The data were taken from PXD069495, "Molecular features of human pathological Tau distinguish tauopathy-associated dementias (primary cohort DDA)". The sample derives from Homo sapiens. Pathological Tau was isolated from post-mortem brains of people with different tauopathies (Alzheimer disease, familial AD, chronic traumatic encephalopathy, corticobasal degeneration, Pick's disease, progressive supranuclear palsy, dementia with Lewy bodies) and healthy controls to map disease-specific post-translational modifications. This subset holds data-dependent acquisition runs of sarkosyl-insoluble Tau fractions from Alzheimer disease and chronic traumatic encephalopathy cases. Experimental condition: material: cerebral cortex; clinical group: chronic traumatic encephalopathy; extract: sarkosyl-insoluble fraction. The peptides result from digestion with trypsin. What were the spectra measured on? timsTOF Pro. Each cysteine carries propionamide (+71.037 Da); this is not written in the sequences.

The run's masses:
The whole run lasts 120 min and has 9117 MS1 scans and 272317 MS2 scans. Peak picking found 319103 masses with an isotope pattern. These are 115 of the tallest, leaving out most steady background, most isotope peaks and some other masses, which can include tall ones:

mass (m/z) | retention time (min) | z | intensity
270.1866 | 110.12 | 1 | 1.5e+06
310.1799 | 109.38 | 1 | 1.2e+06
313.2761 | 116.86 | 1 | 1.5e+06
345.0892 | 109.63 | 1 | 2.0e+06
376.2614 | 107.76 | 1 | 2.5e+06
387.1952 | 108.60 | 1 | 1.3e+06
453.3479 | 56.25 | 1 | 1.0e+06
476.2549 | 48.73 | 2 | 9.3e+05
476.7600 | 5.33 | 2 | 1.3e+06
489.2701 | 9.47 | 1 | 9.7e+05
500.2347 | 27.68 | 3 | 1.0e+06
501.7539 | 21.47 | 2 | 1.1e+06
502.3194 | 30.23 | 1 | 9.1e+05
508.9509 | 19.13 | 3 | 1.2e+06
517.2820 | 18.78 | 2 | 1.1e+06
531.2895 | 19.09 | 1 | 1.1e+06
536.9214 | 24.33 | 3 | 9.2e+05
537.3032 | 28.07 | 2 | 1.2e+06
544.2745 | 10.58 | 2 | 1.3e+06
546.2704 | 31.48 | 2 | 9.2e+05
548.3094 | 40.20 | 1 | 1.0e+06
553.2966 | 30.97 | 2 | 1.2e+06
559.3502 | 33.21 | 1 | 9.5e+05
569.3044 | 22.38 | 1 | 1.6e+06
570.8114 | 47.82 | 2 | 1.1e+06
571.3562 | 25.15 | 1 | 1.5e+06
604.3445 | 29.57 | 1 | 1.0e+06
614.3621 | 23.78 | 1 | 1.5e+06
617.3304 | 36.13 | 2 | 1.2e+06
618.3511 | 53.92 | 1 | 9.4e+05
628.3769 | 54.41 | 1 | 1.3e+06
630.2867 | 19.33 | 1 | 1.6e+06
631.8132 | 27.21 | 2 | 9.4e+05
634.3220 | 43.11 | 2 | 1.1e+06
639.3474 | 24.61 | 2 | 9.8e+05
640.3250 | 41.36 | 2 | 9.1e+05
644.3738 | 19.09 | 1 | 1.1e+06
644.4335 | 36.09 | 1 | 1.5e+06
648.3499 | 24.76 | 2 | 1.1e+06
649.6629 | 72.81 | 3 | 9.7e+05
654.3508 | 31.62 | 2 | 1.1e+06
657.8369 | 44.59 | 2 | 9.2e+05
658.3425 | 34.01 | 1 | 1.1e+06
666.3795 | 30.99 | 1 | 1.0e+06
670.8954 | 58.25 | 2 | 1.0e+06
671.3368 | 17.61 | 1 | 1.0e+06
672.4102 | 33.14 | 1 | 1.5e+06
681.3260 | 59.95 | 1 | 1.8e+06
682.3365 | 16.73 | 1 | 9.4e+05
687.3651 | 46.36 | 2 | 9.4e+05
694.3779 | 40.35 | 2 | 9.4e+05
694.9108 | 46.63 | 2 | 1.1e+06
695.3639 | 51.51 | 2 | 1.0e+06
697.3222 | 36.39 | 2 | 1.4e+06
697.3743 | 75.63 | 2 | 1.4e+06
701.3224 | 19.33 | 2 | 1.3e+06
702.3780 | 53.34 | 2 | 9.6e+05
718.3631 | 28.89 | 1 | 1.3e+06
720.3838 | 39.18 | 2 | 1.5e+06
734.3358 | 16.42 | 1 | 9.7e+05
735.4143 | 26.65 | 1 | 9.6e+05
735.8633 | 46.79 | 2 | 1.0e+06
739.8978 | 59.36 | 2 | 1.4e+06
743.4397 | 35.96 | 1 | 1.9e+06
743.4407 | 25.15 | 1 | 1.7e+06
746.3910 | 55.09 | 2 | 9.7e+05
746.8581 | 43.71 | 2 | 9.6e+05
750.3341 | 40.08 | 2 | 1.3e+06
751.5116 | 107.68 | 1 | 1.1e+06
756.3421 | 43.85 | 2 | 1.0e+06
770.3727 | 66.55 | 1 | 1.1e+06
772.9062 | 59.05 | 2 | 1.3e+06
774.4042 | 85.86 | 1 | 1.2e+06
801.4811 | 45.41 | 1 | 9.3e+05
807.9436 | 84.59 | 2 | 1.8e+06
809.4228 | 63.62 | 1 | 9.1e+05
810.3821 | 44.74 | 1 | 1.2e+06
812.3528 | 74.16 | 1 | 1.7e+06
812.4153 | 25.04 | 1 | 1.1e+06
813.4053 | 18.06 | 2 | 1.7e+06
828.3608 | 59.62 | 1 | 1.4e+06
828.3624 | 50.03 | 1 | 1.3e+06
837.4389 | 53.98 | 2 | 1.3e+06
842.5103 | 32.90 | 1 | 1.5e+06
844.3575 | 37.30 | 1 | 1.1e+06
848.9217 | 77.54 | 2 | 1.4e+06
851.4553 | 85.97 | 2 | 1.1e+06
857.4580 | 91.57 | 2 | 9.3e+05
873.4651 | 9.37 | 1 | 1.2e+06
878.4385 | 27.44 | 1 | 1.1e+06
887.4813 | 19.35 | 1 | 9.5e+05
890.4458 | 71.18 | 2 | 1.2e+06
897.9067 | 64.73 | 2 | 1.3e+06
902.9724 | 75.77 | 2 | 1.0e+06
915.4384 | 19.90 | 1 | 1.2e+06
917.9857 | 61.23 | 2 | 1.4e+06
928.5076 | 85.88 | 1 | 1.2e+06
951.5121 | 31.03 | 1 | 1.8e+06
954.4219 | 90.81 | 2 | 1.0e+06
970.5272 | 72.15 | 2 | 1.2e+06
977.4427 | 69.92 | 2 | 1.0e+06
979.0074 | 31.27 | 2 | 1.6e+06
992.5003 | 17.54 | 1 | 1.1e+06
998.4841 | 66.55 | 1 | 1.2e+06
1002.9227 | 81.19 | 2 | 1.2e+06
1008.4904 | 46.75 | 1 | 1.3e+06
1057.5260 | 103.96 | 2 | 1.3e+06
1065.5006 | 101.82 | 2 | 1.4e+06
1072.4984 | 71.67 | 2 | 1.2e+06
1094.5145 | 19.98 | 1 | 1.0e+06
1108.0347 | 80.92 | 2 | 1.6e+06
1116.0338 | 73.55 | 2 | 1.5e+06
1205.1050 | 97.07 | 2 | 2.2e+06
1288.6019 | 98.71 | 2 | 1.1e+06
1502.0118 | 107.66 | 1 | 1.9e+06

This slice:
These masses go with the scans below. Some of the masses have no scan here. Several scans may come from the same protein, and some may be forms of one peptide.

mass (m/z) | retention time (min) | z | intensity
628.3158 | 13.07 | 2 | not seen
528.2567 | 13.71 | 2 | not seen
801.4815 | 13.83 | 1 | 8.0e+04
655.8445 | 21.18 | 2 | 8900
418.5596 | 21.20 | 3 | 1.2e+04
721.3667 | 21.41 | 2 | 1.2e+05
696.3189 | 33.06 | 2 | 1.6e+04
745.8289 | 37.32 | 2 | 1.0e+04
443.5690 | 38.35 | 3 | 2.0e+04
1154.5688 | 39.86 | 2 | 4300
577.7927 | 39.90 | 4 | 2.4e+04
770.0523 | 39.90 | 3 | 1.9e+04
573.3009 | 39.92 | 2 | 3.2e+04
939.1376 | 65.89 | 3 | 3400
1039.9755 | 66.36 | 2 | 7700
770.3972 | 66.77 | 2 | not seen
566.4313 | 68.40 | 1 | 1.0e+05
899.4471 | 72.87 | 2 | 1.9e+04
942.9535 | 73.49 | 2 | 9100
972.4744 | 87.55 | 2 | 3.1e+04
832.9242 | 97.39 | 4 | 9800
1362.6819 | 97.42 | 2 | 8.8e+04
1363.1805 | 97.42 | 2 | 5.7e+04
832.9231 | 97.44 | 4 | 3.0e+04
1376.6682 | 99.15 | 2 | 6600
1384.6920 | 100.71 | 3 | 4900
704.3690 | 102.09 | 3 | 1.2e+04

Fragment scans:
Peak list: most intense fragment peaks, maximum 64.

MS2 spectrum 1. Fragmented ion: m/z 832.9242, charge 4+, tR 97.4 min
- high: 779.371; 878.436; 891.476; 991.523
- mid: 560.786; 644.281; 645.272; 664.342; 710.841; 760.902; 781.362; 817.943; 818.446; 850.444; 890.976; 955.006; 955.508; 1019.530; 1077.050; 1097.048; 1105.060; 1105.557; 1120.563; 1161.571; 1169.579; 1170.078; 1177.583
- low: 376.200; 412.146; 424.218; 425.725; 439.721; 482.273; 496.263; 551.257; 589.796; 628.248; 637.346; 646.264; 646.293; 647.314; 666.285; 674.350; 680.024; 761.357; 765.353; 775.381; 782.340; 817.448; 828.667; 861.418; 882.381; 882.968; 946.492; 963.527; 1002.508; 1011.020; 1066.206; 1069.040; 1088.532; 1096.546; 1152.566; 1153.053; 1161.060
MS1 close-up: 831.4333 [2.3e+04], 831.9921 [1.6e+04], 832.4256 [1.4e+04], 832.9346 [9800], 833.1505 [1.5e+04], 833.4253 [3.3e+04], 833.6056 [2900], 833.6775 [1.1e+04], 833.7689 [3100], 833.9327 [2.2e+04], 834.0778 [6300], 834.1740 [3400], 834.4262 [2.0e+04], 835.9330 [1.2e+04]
Suggested sequence: no peptide assigned

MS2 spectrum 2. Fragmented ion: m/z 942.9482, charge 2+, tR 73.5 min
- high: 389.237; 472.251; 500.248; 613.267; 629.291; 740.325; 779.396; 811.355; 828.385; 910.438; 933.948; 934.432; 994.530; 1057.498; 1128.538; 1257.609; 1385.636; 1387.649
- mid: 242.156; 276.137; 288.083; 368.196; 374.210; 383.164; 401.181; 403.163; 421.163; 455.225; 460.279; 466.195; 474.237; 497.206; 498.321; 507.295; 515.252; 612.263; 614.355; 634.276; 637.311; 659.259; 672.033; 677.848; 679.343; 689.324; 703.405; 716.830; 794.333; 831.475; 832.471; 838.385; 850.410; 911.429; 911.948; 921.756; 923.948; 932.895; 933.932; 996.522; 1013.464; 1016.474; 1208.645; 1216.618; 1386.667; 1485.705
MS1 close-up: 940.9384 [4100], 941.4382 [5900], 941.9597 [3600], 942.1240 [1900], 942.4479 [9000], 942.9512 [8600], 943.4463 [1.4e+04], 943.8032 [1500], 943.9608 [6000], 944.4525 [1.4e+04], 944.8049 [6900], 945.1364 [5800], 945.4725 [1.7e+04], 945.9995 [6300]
Suggested sequence: NATNVEQAFMTM[Oxidation]AAEIK (secure)
From: Ras-related protein Rab-1B (RAB1B, Q9H0U4) (or a close relative)
Fragment ions: 383.164 [b4-H2O+] | 389.237 [y3+] | 401.181 [b4+] | 460.279 [y4+] | 472.251 [a5+] | 500.248 [b5+] | 612.263 [b6-NH3+] | 614.355 [y6-CH4SO+] | 629.291 [b6+] | 740.325 [b7-NH3+] | 779.396 [y7+] | 811.355 [b8-NH3+] | 828.385 [b8+] | 850.410 [y15++] | 910.438 [y8+] | 933.948 [prec-H2O++] | 934.432 [prec-NH3++] | 1057.498 [y9+] | 1128.538 [y10+] | 1385.636 [y12+]

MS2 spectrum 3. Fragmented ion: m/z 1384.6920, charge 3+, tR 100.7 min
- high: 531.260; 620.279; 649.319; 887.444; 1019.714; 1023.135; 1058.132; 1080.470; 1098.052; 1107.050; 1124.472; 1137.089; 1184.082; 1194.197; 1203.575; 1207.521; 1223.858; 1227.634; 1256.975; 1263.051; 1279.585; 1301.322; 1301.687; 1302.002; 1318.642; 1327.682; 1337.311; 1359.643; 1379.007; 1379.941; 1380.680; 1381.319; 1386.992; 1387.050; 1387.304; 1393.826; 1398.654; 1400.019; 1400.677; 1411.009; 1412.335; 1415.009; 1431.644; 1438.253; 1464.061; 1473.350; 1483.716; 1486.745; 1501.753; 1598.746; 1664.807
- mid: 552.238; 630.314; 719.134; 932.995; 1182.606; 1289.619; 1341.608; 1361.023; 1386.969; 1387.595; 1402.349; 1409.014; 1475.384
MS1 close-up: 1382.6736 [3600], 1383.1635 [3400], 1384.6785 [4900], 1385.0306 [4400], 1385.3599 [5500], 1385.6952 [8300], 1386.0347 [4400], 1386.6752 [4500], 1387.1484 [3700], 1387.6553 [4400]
Suggested sequence: SYPGSQLDILIDQGKDDQFLLDGQLLPDNFIAACTEK (uncertain); VPLAM[Oxidation]ASSLFRVPEPPSSHSQGSGPSSGSPERGGDGLTFPR (outside chance)
From: S-formylglutathione hydrolase (ESD, P10768), if the peptide is right
Fragment ions for the leading candidate: 620.279 [b6+] | 1279.585 [y11+] | 1301.322 [y35+++] | 1379.007 [prec-NH3+++] | 1380.680 [b25++] | 1664.807 [b30-H2O++]

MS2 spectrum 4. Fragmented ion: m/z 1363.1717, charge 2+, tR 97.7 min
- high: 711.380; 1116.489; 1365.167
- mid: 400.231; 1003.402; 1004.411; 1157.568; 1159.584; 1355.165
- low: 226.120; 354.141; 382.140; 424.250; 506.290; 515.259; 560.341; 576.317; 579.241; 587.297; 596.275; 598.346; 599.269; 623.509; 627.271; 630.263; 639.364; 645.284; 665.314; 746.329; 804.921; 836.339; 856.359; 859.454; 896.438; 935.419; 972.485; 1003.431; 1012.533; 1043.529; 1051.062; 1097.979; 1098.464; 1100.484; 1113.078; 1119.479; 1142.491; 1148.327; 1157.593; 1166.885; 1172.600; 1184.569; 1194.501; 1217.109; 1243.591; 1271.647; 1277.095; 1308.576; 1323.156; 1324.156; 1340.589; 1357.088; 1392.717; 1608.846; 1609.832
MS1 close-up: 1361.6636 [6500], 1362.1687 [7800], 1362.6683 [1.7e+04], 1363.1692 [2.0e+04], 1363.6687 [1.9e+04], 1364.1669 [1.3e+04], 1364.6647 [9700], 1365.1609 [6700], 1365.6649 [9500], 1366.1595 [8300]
Suggested sequence: MYSYVTEELPQLINANFPVDPQR as its M+1 isotope (favoured)
From: S-formylglutathione hydrolase (ESD, P10768), if the peptide is right
Fragment ions: 354.141 [a3+] | 382.140 [b3+] | 400.231 [y3+] | 515.259 [y4+] | 711.380 [y6+] | 804.921 [y14++] | 856.359 [b7-H2O+] | 972.485 [y8+] | 1003.402 [b8+] | 1004.411 [b8+ isotope] | 1043.529 [y9+] | 1098.464 [b9-H2O+] | 1116.489 [b9+] | 1157.568 [y10+] | 1608.846 [y14+]

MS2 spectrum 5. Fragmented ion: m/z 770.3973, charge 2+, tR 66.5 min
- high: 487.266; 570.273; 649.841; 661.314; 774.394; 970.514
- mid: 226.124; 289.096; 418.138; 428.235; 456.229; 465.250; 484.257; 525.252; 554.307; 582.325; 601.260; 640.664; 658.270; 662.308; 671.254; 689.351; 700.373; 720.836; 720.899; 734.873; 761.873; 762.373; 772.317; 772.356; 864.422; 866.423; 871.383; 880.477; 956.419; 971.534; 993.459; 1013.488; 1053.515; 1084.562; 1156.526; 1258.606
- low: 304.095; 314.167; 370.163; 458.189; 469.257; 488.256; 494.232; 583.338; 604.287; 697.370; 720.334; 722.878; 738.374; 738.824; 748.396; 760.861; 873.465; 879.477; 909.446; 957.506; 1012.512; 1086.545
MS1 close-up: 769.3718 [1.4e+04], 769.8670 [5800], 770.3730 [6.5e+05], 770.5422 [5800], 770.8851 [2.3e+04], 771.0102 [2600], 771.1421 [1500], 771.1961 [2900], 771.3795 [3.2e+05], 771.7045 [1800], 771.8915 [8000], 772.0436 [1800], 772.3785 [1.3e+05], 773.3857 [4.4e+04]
Suggested sequence: APICNPVLCPWGK (secure)
From: S-formylglutathione hydrolase (ESD, P10768)
Fragment ions: 289.096 [int. CN] | 428.235 [a4+] | 456.229 [b4+] | 458.189 [int. CPW] | 469.257 [y4-H2O+] | 484.257 [int. PVLC] | 487.266 [y4+] | 570.273 [b5+] | 661.314 [y5+] | 734.873 [y12++] | 761.873 [prec-NH3++] | 762.373 [prec-NH3++ isotope] | 774.394 [y6+] | 873.465 [y7+] | 879.477 [b8+] | 970.514 [y8+] | 1053.515 [b9+] | 1084.562 [y9+] | 1258.606 [y10+]

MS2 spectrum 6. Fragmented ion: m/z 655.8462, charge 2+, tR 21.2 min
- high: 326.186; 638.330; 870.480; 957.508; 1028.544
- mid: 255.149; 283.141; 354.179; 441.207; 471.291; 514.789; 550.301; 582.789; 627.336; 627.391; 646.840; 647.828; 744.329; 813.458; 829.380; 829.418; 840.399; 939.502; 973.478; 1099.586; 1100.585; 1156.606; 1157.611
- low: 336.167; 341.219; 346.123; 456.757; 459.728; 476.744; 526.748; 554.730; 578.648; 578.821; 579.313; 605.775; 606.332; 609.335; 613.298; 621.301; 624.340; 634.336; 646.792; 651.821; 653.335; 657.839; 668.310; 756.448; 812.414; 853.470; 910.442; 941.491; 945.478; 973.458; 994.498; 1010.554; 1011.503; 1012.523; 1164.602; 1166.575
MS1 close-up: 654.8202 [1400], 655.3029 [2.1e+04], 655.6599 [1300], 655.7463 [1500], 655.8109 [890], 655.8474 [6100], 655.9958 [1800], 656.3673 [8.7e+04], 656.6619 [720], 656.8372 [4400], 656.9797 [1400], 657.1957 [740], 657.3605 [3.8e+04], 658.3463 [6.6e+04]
Suggested sequence: GPGAASGGERPNLK (secure)
From: Ras-related protein Rab-1B (RAB1B, Q9H0U4) (or a close relative)
Fragment ions: 283.141 [b4+] | 336.167 [b5-H2O+] | 354.179 [b5+] | 441.207 [b6+] | 471.291 [y4+] | 550.301 [y11++] | 582.789 [b13++] | 627.336 [y13++] | 627.391 [y5+] | 646.840 [prec-H2O++] | 756.448 [y6+] | 813.458 [y7+] | 840.399 [b10+] | 870.480 [y8+] | 939.502 [y9-H2O+] | 957.508 [y9+] | 1010.554 [y10-H2O+] | 1011.503 [y10-NH3+] | 1028.544 [y10+] | 1099.586 [y11+] | 1100.585 [y11+ isotope] | 1156.606 [y12+] | 1157.611 [y12+ isotope]

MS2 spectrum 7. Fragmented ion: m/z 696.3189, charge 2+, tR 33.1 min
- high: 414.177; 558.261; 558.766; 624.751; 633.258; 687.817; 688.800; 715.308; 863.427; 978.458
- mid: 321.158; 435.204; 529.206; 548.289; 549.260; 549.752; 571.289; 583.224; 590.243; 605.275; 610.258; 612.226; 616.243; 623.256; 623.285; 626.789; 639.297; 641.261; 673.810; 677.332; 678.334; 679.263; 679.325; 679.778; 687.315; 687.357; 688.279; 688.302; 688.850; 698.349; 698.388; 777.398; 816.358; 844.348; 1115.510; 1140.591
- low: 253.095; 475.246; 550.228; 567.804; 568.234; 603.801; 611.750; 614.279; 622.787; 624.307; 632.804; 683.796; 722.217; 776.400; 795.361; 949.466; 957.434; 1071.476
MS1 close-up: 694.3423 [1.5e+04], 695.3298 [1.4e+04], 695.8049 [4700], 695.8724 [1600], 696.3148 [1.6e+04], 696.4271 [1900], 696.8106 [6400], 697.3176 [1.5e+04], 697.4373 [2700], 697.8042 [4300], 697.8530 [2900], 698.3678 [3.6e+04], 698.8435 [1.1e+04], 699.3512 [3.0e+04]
Suggested sequence: FEHDSVELNCK (secure)
From: S-formylglutathione hydrolase (ESD, P10768)
Fragment ions: 253.095 [int. HD] | 321.158 [y2+] | 414.177 [b3+] | 435.204 [y3+] | 529.206 [b4+] | 548.289 [y4+] | 549.260 [y9-H2O++] | 549.752 [y9-NH3++] | 558.261 [y9++] | 558.766 [y9++ isotope] | 614.279 [y10-NH3++] | 616.243 [b5+] | 622.787 [y10++] | 623.256 [b10++] | 677.332 [y5+] | 687.315 [prec-H2O++] | 687.817 [prec-NH3++] | 715.308 [b6+] | 776.400 [y6+] | 816.358 [a7+] | 844.348 [b7+] | 863.427 [y7+] | 957.434 [b8+] | 978.458 [y8+] | 1071.476 [b9+] | 1115.510 [y9+]

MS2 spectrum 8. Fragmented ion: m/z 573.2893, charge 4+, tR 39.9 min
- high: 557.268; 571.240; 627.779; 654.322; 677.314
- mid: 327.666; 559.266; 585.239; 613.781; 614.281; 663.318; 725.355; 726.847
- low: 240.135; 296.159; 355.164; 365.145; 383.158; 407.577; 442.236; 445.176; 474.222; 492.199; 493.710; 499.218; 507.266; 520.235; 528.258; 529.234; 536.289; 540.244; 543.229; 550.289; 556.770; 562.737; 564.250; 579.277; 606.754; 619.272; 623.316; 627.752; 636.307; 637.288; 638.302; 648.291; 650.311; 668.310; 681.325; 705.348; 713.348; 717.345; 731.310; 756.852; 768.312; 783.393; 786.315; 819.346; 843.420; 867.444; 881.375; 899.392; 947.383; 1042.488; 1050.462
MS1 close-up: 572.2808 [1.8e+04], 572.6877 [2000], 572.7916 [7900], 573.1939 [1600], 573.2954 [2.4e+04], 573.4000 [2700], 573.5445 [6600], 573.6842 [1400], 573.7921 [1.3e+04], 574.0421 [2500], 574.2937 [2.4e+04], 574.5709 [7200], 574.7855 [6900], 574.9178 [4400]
Suggested sequence: SGYHQSASEHGLVVIAPDT[Dehydrated]SPR (uncertain); SGYHQSASEHGLVVIAPDTS[Dehydrated]PR (outside chance); SGYHQSASEHGLVVIAPD[Dehydrated]TSPR (outside chance)
From: S-formylglutathione hydrolase (ESD, P10768)
Fragment ions for the leading candidate: 327.666 [y6++] | 383.158 [int. PDT[Dehydrated]S] | 442.236 [y4+] | 445.176 [b4+] | 540.244 [y5-NH3+] | 557.268 [y5+] | 571.240 [b11++] | 619.272 [b12-NH3++] | 627.779 [b12++] | 636.307 [y6-H2O+] | 637.288 [y6-NH3+] | 654.322 [y6+] | 668.310 [b13-H2O++] | 677.314 [b13++] | 725.355 [y7+] | 726.847 [b14++] | 731.310 [b7+] | 783.393 [b15++] | 867.444 [b17++] | 947.383 [b9+]

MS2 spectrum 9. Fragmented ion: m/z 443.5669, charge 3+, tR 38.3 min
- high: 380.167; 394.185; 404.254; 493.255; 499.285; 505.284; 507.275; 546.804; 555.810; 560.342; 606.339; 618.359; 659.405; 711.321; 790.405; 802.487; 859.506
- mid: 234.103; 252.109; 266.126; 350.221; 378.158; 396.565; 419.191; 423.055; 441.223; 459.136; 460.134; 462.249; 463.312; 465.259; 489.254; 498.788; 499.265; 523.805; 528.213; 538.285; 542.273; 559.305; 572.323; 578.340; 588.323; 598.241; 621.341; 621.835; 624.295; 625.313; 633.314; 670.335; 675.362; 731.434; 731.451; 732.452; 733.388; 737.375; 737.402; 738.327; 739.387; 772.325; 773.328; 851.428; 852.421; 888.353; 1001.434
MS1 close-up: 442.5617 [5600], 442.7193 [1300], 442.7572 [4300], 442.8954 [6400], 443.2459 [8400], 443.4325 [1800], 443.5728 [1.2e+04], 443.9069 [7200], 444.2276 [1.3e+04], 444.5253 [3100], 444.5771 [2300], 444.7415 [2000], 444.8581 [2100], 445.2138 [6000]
Suggested sequence: SMGGHGALICALK (secure)
From: S-formylglutathione hydrolase (ESD, P10768)
Fragment ions: 252.109 [int. GGH] | 266.126 [int. HGA] | 498.788 [y9++] | 505.284 [y4+] | 555.810 [y11++] | 598.241 [b7+] | 618.359 [y5+] | 711.321 [b8+] | 731.451 [y6+] | 802.487 [y7+] | 859.506 [y8+]

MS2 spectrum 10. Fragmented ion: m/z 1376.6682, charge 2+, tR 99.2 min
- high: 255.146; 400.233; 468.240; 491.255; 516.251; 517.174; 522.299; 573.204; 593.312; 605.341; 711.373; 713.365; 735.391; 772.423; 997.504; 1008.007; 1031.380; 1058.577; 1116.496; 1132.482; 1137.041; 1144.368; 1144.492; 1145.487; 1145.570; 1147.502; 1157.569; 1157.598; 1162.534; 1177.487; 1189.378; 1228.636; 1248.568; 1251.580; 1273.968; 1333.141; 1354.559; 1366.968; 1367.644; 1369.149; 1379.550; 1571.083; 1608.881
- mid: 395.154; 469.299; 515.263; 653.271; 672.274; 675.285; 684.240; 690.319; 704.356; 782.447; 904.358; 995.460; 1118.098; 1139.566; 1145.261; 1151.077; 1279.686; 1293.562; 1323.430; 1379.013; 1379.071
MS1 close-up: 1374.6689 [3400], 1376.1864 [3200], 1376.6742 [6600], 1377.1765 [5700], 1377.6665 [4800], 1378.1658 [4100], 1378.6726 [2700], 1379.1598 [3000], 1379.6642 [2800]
Suggested sequence: [Formyl]-MYSYVTEELPQLINANFPVDPQR (outside chance); MYS[Formyl]YVTEELPQLINANFPVDPQR (outside chance)
From: S-formylglutathione hydrolase (ESD, P10768), if the peptide is right
Fragment ions for the leading candidate: 400.233 [y3+] | 515.263 [y4+] | 573.204 [b4+] | 672.274 [b5+] | 711.373 [y6+] | 1116.496 [a9+] | 1139.566 [y10-H2O+] | 1144.492 [b9+] | 1157.569 [y10+] | 1367.644 [prec-H2O++] | 1608.881 [y14+]

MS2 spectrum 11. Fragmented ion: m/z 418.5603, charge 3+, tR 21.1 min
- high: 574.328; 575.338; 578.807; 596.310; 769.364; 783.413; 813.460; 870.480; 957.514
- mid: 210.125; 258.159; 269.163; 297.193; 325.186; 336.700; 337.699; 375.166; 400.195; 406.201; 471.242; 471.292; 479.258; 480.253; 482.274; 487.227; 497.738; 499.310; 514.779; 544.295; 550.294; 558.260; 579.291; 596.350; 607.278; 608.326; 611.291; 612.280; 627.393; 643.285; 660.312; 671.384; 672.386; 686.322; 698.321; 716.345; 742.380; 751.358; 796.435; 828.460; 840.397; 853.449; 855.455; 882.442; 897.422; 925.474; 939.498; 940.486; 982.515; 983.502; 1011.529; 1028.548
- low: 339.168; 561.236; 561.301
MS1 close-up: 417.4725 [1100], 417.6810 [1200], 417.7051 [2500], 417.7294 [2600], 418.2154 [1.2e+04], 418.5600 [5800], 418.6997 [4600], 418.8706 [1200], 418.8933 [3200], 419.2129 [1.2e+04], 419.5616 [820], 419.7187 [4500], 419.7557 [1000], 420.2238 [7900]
Compared with scan 6, this peptide measures about 57.02 Da lighter. The peaks in common include scan 6's y4+, y5+, y7+, y8+, y9+, y10+ and y11++.
Suggested sequence: PGAASGGERPNLK (secure)
From: Ras-related protein Rab-1B (RAB1B, Q9H0U4) (or a close relative)
Fragment ions: 325.186 [int. PNL] | 400.195 [int. GGER] | 471.292 [y4+] | 479.258 [y9++] | 497.738 [b11++] | 514.779 [y10++] | 550.294 [y11++] | 578.807 [y12++] | 627.393 [y5+] | 796.435 [y7-NH3+] | 813.460 [y7+] | 853.449 [y8-NH3+] | 870.480 [y8+] | 939.498 [y9-H2O+] | 940.486 [y9-NH3+] | 957.514 [y9+] | 1011.529 [y10-NH3+] | 1028.548 [y10+]

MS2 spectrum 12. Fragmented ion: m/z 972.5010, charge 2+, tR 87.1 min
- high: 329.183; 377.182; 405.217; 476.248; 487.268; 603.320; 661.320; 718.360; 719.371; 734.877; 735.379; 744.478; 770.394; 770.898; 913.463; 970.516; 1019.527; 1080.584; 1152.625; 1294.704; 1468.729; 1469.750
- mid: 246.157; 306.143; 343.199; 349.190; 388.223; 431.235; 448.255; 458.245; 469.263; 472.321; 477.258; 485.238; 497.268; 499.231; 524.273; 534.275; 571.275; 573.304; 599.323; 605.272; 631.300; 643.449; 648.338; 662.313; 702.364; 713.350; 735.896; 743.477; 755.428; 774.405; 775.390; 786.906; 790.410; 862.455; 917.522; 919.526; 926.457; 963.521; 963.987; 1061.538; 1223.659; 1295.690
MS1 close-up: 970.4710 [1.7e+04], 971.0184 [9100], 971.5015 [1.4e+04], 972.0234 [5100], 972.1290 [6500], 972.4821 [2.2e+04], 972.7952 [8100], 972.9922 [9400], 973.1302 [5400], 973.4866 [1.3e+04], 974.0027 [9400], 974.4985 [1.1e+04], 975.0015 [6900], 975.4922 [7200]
Compared with scan 5, this peptide measures about 404.21 Da heavier. Shared peaks include that scan's y4+, y5+, y6+, y8+ and y12++.
Suggested sequence: VSAFAPICNPVLCPWGK (probable)
From: S-formylglutathione hydrolase (ESD, P10768)
Fragment ions: 306.143 [int. SAF] | 377.182 [int. SAFA] | 405.217 [b4+] | 448.255 [a5+] | 458.245 [b5-H2O+] | 476.248 [b5+] | 477.258 [y8-NH3++] | 487.268 [y4+] | 499.231 [int. PICN] | 534.275 [y9-NH3++] | 573.304 [b6+] | 661.320 [y5+] | 734.877 [y12++] | 735.379 [y12++ isotope] | 770.394 [y13++] | 774.405 [y6+] | 963.987 [prec-NH3++] | 970.516 [y8+] | 1468.729 [y12+]

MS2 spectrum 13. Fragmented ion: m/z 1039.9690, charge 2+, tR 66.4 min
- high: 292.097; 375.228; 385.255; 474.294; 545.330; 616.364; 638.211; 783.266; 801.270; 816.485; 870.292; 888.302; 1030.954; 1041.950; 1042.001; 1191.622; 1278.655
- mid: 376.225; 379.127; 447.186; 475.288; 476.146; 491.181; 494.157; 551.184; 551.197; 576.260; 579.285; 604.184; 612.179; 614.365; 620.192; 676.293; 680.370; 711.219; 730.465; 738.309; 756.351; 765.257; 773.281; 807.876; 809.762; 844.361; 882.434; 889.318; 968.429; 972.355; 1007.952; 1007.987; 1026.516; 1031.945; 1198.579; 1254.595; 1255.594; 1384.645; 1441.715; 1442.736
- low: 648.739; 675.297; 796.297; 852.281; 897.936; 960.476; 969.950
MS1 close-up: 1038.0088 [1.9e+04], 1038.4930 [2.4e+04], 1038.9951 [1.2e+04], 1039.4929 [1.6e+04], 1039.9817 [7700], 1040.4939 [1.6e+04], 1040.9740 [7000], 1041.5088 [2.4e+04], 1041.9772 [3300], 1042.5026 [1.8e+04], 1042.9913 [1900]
Suggested sequence: GSM[Oxidation]SDGSYSPDYSLAAVDLK (secure)
From: Dual specificity calcium/calmodulin-dependent 3',5'-cyclic nucleotide phosphodiesterase 1A (PDE1A, P54750)
Fragment ions: 292.097 [b3+] | 375.228 [y3+] | 379.127 [b4+] | 474.294 [y4+] | 476.146 [b5-H2O+] | 494.157 [b5+] | 545.330 [y5+] | 551.184 [b6+] | 616.364 [y6+] | 620.192 [b7-H2O+] | 638.211 [b7+] | 773.281 [a8+] | 783.266 [b8-H2O+] | 801.270 [b8+] | 816.485 [y8+] | 870.292 [b9-H2O+] | 888.302 [b9+] | 1030.954 [prec-H2O++] | 1191.622 [y11+] | 1278.655 [y12+] | 1441.715 [y13+]

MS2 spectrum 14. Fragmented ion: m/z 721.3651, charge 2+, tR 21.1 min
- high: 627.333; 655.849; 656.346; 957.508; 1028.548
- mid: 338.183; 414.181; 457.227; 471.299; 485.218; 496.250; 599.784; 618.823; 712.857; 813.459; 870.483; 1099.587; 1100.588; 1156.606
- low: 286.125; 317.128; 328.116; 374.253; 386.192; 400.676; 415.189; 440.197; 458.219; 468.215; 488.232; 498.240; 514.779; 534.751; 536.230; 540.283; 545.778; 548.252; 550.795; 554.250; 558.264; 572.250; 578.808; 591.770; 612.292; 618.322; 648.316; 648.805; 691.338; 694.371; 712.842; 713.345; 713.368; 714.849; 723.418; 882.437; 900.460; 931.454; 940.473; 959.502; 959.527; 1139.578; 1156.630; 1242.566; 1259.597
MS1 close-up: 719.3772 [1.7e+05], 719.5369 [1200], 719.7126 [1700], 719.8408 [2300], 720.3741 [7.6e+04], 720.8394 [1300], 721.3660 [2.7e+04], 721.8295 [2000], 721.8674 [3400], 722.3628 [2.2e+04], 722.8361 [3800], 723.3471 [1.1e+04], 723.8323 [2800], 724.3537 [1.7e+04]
Compared with scan 6, the neutral mass is about 131.04 Da heavier. Recurring here: that scan's y4+, y7+, y8+, y9+, y10+, y11+, y12+ and y13++. Shifted by that mass, divided by the ion's charge: scan 6's b4+ to 414.181 (b5+ here), b5+ to 485.218 (b6+ here), b6+ to 572.250 (b7+ here), b13++ to 648.316 (b14++ here).
Suggested sequence: MGPGAASGGERPNLK (secure)
From: Ras-related protein Rab-1B (RAB1B, Q9H0U4) (or a close relative)
Fragment ions: 286.125 [b3+] | 414.181 [b5+] | 471.299 [y4+] | 485.218 [b6+] | 514.779 [y10++] | 534.751 [b12++] | 572.250 [b7+] | 578.808 [y12++] | 591.770 [b13++] | 618.322 [y13-H2O++] | 618.823 [y13-NH3++] | 627.333 [y13++] | 648.316 [b14++] | 655.849 [y14++] | 656.346 [y14++ isotope] | 712.857 [prec-NH3++] | 813.459 [y7+] | 870.483 [y8+] | 957.508 [y9+] | 1028.548 [y10+] | 1099.587 [y11+] | 1100.588 [y11+ isotope] | 1139.578 [y12-NH3+] | 1156.606 [y12+]

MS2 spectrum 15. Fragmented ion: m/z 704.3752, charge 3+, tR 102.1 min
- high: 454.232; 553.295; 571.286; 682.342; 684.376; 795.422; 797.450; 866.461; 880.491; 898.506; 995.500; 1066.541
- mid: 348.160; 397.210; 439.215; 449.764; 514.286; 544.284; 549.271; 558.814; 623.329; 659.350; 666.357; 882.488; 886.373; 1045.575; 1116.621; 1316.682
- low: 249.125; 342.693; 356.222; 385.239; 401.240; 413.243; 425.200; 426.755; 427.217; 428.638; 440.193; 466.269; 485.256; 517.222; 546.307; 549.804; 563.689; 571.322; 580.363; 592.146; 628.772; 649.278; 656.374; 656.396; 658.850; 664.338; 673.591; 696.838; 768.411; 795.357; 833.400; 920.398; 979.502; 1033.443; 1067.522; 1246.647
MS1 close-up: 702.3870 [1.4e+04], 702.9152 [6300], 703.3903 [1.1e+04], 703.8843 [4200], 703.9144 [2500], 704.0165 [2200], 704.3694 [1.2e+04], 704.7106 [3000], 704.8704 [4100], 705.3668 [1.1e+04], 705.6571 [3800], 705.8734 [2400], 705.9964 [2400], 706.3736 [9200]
Suggested sequence: IPVSCLITFAEALEVGYSK (secure)
From: Dual specificity calcium/calmodulin-dependent 3',5'-cyclic nucleotide phosphodiesterase 1A (PDE1A, P54750)
Fragment ions: 249.125 [int. TF] | 397.210 [y3+] | 413.243 [int. ALEV] | 454.232 [y4+] | 553.295 [y5+] | 571.286 [b5+] | 664.338 [y6-H2O+] | 666.357 [b6-H2O+] | 682.342 [y6+] | 684.376 [b6+] | 795.422 [y7+] | 797.450 [b7+] | 866.461 [y8+] | 880.491 [b8-H2O+] | 898.506 [b8+] | 995.500 [y9+] | 1045.575 [b9+] | 1066.541 [y10+] | 1116.621 [b10+] | 1316.682 [b12+]

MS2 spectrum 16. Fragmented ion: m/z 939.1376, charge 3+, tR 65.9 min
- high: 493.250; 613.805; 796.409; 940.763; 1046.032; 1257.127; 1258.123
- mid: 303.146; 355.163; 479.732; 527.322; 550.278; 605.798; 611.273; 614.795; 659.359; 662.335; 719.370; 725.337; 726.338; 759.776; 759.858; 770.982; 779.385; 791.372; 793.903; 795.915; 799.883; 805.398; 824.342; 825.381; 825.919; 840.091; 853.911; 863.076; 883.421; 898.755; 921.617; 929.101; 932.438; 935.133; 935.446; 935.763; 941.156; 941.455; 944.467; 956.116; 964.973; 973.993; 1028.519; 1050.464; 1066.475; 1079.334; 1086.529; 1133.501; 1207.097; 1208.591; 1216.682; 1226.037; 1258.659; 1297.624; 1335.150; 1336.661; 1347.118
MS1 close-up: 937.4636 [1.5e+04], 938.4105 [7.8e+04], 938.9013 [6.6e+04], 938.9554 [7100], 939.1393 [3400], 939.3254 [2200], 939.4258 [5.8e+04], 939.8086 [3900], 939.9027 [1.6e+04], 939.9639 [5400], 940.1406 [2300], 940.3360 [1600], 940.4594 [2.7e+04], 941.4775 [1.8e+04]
Suggested sequence: CKPVNTFVHEPLVDVQNVCFQEK (probable)
From: Ribonuclease pancreatic (RNASE1, P07998)
Fragment ions: 303.146 [b2+] | 613.805 [b10++] | 662.335 [b11++] | 725.337 [y5+] | 825.919 [b14++] | 1046.032 [b18++] | 1208.591 [y20++] | 1257.127 [y21++] | 1335.150 [b22++]

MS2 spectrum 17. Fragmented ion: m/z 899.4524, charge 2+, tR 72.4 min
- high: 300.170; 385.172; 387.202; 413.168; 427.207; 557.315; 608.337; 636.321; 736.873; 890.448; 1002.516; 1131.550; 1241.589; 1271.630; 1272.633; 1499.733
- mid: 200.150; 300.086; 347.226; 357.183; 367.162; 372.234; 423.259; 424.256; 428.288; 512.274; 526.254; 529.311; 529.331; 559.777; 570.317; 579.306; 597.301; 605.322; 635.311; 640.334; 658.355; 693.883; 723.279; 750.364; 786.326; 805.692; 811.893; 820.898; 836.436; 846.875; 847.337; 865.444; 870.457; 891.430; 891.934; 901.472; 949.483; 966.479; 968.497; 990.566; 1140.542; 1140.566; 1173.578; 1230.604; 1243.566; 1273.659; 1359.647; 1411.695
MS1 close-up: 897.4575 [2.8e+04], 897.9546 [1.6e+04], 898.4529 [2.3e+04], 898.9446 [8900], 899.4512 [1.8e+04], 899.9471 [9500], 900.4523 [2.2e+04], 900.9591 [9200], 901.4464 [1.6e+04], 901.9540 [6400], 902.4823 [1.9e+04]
Suggested sequence: WLSGLTCTEQNFISK (secure)
From: S-formylglutathione hydrolase (ESD, P10768)
Fragment ions: 300.170 [b2+] | 347.226 [y3+] | 387.202 [b3+] | 529.311 [a5+] | 557.315 [b5+] | 608.337 [y5+] | 640.334 [b6-H2O+] | 658.355 [b6+] | 865.444 [y7+] | 890.448 [prec-H2O++] | 966.479 [y8+] | 1140.542 [y9+] | 1241.589 [y10+] | 1411.695 [y12+]

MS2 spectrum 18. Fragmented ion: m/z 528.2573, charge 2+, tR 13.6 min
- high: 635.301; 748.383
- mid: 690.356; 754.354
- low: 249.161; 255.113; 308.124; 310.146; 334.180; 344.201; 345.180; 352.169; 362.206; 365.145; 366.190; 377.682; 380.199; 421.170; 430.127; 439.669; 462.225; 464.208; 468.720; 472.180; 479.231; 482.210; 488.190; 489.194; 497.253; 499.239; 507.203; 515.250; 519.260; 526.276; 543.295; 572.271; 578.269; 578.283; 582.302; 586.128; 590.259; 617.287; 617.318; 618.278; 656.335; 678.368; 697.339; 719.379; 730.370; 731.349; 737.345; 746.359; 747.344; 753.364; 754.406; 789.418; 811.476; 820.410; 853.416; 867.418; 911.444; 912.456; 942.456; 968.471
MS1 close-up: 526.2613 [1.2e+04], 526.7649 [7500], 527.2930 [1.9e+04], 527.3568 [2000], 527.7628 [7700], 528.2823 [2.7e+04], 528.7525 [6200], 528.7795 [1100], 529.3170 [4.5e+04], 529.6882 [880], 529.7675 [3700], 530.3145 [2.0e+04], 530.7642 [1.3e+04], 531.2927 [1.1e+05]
Suggested sequence: SGYLGTDQSK (secure)
From: S-formylglutathione hydrolase (ESD, P10768)
Fragment ions: 308.124 [b3+] | 334.180 [int. GYL] | 345.180 [y3-NH3+] | 362.206 [y3+] | 578.283 [y5+] | 617.287 [y6-H2O+] | 618.278 [y6-NH3+] | 635.301 [y6+] | 730.370 [y7-H2O+] | 731.349 [y7-NH3+] | 748.383 [y7+] | 911.444 [y8+] | 968.471 [y9+]

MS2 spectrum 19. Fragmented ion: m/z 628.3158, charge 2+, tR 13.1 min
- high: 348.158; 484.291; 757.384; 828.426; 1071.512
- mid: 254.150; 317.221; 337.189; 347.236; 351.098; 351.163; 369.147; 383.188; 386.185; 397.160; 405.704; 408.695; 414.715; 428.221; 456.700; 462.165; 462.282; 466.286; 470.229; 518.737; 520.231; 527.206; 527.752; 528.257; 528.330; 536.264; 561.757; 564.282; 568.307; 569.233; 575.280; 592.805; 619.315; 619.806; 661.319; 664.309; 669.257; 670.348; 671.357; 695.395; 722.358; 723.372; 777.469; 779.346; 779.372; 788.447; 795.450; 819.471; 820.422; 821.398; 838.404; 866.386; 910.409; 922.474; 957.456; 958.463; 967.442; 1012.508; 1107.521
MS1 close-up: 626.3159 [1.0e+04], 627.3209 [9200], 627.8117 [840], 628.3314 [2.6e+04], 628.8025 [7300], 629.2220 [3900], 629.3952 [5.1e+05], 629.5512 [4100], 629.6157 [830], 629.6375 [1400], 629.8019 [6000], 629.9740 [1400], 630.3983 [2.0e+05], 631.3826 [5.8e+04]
Suggested sequence: ALNEASGEHSLK (secure)
From: Dual specificity calcium/calmodulin-dependent 3',5'-cyclic nucleotide phosphodiesterase 1A (PDE1A, P54750)
Fragment ions: 347.236 [y3+] | 405.704 [y8-H2O++] | 414.715 [y8++] | 428.221 [b4+] | 466.286 [y4-H2O+] | 470.229 [y9-H2O++] | 484.291 [y4+] | 527.752 [y10-NH3++] | 536.264 [y10++] | 592.805 [y11++] | 619.315 [prec-H2O++] | 619.806 [prec-NH3++] | 670.348 [y6+] | 757.384 [y7+] | 828.426 [y8+] | 957.456 [y9+] | 1071.512 [y10+]

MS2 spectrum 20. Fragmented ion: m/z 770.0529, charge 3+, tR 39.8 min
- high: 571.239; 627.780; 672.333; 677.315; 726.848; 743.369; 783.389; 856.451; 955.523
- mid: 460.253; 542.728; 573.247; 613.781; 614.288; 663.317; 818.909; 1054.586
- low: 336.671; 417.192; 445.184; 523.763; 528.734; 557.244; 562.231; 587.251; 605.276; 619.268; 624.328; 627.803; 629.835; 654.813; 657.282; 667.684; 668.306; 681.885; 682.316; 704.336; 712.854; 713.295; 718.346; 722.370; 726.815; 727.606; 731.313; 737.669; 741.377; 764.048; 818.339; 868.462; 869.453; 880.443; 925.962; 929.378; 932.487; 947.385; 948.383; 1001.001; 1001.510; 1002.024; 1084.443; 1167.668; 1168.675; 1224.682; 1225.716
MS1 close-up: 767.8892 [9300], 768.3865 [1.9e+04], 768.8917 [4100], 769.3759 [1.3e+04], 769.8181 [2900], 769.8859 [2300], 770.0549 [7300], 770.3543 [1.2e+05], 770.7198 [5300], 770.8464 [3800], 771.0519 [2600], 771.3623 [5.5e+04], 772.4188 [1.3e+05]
Suggested sequence: SGYHQSASEHGLVVIAPDTSPR (secure)
From: S-formylglutathione hydrolase (ESD, P10768)
Fragment ions: 336.671 [y6++] | 417.192 [a4+] | 445.184 [b4+] | 460.253 [y4+] | 542.728 [b10++] | 562.231 [b11-H2O++] | 571.239 [b11++] | 573.247 [b5+] | 619.268 [b12-NH3++] | 627.780 [b12++] | 668.306 [b13-H2O++] | 672.333 [y6+] | 677.315 [b13++] | 713.295 [b7-H2O+] | 718.346 [b14-NH3++] | 726.848 [b14++] | 731.313 [b7+] | 743.369 [y7+] | 764.048 [prec-H2O+++] | 783.389 [b15++] | 818.339 [b8+] | 818.909 [b16++] | 856.451 [y8+] | 868.462 [y17++] | 929.378 [b9-H2O+] | 932.487 [y18++] | 947.385 [b9+] | 955.523 [y9+] | 1001.001 [y19++] | 1001.510 [y19++ isotope] | 1054.586 [y10+] | 1084.443 [b10+] | 1167.668 [y11+] | 1224.682 [y12+]

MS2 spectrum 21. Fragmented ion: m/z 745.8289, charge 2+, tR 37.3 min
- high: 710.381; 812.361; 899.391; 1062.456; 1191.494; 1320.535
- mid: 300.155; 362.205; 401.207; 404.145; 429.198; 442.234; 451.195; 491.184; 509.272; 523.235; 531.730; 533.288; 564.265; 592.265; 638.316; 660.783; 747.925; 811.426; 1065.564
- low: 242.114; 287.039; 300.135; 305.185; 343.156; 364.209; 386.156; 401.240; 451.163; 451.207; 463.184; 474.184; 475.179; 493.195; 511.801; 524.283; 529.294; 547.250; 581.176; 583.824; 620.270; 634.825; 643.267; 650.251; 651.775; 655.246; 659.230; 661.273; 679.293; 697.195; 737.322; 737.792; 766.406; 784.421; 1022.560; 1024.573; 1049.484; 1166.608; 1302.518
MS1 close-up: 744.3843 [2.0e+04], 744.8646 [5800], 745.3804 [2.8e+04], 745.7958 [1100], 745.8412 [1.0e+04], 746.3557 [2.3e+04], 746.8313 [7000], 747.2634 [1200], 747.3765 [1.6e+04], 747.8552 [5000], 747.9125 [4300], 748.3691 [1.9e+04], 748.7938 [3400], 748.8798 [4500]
Suggested sequence: AVEEYSCEFGSAK (secure)
From: Isoform B of Solute carrier family 25 member 3 (SLC25A3, Q00325-2)
Fragment ions: 300.155 [b3+] | 305.185 [y3+] | 362.205 [y4+] | 429.198 [b4+] | 451.163 [int. CEF] | 509.272 [y5+] | 531.730 [y9++] | 564.265 [a5+] | 592.265 [b5+] | 638.316 [y6+] | 651.775 [y11-H2O++] | 660.783 [y11++] | 661.273 [b6-H2O+] | 679.293 [b6+] | 737.322 [prec-NH3++] | 812.361 [y7+] | 899.391 [y8+] | 1062.456 [y9+] | 1191.494 [y10+] | 1302.518 [y11-H2O+] | 1320.535 [y11+]

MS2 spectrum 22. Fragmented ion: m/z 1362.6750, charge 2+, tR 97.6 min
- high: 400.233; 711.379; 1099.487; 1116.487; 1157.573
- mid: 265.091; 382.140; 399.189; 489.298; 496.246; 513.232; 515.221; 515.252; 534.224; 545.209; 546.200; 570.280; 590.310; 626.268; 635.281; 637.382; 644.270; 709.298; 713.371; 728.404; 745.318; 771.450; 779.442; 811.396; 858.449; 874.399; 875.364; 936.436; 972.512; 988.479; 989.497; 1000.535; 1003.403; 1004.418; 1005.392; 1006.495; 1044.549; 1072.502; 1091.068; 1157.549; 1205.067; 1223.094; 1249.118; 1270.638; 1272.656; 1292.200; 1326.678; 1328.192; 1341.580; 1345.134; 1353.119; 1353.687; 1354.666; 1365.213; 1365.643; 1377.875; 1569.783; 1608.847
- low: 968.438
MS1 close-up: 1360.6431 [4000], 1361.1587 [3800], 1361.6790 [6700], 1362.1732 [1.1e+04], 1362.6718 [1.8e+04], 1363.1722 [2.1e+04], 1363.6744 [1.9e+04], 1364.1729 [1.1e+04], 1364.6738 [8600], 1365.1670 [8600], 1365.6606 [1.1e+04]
Suggested sequence: MYSYVTEELPQLINANFPVDPQR (secure)
From: S-formylglutathione hydrolase (ESD, P10768)
Fragment ions: 382.140 [b3+] | 400.233 [y3+] | 513.232 [int. YSYV] | 515.252 [y4+] | 545.209 [b4+] | 626.268 [b5-H2O+] | 644.270 [b5+] | 711.379 [y6+] | 745.318 [b6+] | 858.449 [y7+] | 1003.403 [b8+] | 1116.487 [b9+] | 1157.573 [y10+] | 1270.638 [y11+] | 1341.580 [b11+] | 1353.687 [prec-H2O++] | 1608.847 [y14+]

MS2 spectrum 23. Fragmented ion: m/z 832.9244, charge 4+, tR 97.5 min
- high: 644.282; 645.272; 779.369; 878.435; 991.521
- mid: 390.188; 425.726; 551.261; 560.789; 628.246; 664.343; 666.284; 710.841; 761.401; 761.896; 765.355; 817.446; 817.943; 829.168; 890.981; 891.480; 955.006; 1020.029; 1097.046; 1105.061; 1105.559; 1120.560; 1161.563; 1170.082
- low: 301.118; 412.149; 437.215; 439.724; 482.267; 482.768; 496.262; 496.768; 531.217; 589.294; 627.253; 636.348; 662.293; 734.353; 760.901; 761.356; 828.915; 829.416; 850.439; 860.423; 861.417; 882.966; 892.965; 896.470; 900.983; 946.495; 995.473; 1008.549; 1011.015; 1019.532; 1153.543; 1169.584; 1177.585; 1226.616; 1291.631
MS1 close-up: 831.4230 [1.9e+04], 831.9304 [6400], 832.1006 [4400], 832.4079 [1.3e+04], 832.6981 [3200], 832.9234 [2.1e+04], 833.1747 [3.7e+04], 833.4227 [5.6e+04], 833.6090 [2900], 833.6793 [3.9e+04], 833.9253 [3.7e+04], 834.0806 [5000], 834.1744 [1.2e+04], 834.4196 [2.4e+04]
Suggested sequence: IAGAIGPCVSLNVKGPCVSENELGVGGTSQW[Oxidation]K (outside chance)
From: Protein transport protein Sec23B (SEC23B, Q15437), if the peptide is right
Fragment ions: 390.188 [y7++] | 439.724 [y8++] | 589.294 [y11++] | 710.841 [y13++] | 761.356 [y7-H2O+] | 779.369 [y7+] | 860.423 [y8-H2O+] | 861.417 [y8-NH3+] | 878.435 [y8+] | 946.495 [b19-NH3++] | 955.006 [b19++] | 1011.015 [b20-NH3++] | 1019.532 [b20++] | 1020.029 [b20++ isotope] | 1177.585 [y11+] | 1291.631 [y12+]

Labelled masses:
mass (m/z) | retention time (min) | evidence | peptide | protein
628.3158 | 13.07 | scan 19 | ALNEASGEHSLK | PDE1A
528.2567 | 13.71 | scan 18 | SGYLGTDQSK | ESD
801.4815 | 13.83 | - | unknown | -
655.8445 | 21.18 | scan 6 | GPGAASGGERPNLK | RAB1B (or a close relative)
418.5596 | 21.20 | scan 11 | PGAASGGERPNLK | RAB1B (or a close relative)
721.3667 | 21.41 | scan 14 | MGPGAASGGERPNLK | RAB1B (or a close relative)
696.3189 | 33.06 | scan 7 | FEHDSVELNCK | ESD
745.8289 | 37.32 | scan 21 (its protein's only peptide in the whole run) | AVEEYSCEFGSAK | SLC25A3 (rests on one peptide)
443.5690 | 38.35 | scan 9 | SMGGHGALICALK | ESD
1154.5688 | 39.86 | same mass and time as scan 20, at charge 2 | SGYHQSASEHGLVVIAPDTSPR | ESD
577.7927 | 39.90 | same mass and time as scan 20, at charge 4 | SGYHQSASEHGLVVIAPDTSPR | ESD
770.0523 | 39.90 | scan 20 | SGYHQSASEHGLVVIAPDTSPR | ESD
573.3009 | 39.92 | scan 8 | SGYHQSASEHGLVVIAPDT[Dehydrated]SPR (site uncertain) | ESD
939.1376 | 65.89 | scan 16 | CKPVNTFVHEPLVDVQNVCFQEK | RNASE1
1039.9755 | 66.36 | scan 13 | GSM[Oxidation]SDGSYSPDYSLAAVDLK | PDE1A
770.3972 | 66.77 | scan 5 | APICNPVLCPWGK | ESD
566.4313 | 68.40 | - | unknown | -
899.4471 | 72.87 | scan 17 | WLSGLTCTEQNFISK | ESD
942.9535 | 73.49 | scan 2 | NATNVEQAFMTM[Oxidation]AAEIK | RAB1B (or a close relative)
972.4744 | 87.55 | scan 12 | VSAFAPICNPVLCPWGK | ESD
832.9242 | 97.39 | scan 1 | unknown | -
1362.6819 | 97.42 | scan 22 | MYSYVTEELPQLINANFPVDPQR | ESD
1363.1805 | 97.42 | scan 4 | MYSYVTEELPQLINANFPVDPQR as its M+1 isotope (uncertain) | ESD, if the peptide is right
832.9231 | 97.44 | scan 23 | IAGAIGPCVSLNVKGPCVSENELGVGGTSQW[Oxidation]K (only a guess) | SEC23B, if the peptide is right
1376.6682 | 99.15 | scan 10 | [Formyl]-MYSYVTEELPQLINANFPVDPQR (only a guess) | ESD, if the peptide is right
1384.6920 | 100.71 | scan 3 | SYPGSQLDILIDQGKDDQFLLDGQLLPDNFIAACTEK (uncertain) | ESD, if the peptide is right
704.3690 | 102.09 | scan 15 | IPVSCLITFAEALEVGYSK | PDE1A

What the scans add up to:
- Scans 2, 6, 11 and 14: 4 peptides of Ras-related protein Rab-1B (RAB1B, Q9H0U4). These scans cover residues 154-170 and 173-187 of its 201 residues. Each could also come from a close relative.
- Scans 5, 7, 8, 9, 12, 17, 18, 20 and 22: 8 peptides of S-formylglutathione hydrolase (ESD, P10768). These scans cover residues 19-29, 50-86, 120-142, 149-161, 169-185 and 189-198 of its 282 residues. Scans 3, 4 and 10 may belong here too.
- Scans 13, 15 and 19: 3 peptides of Dual specificity calcium/calmodulin-dependent 3',5'-cyclic nucleotide phosphodiesterase 1A (PDE1A, P54750). These scans cover residues 166-177, 195-213 and 479-498 of its 535 residues.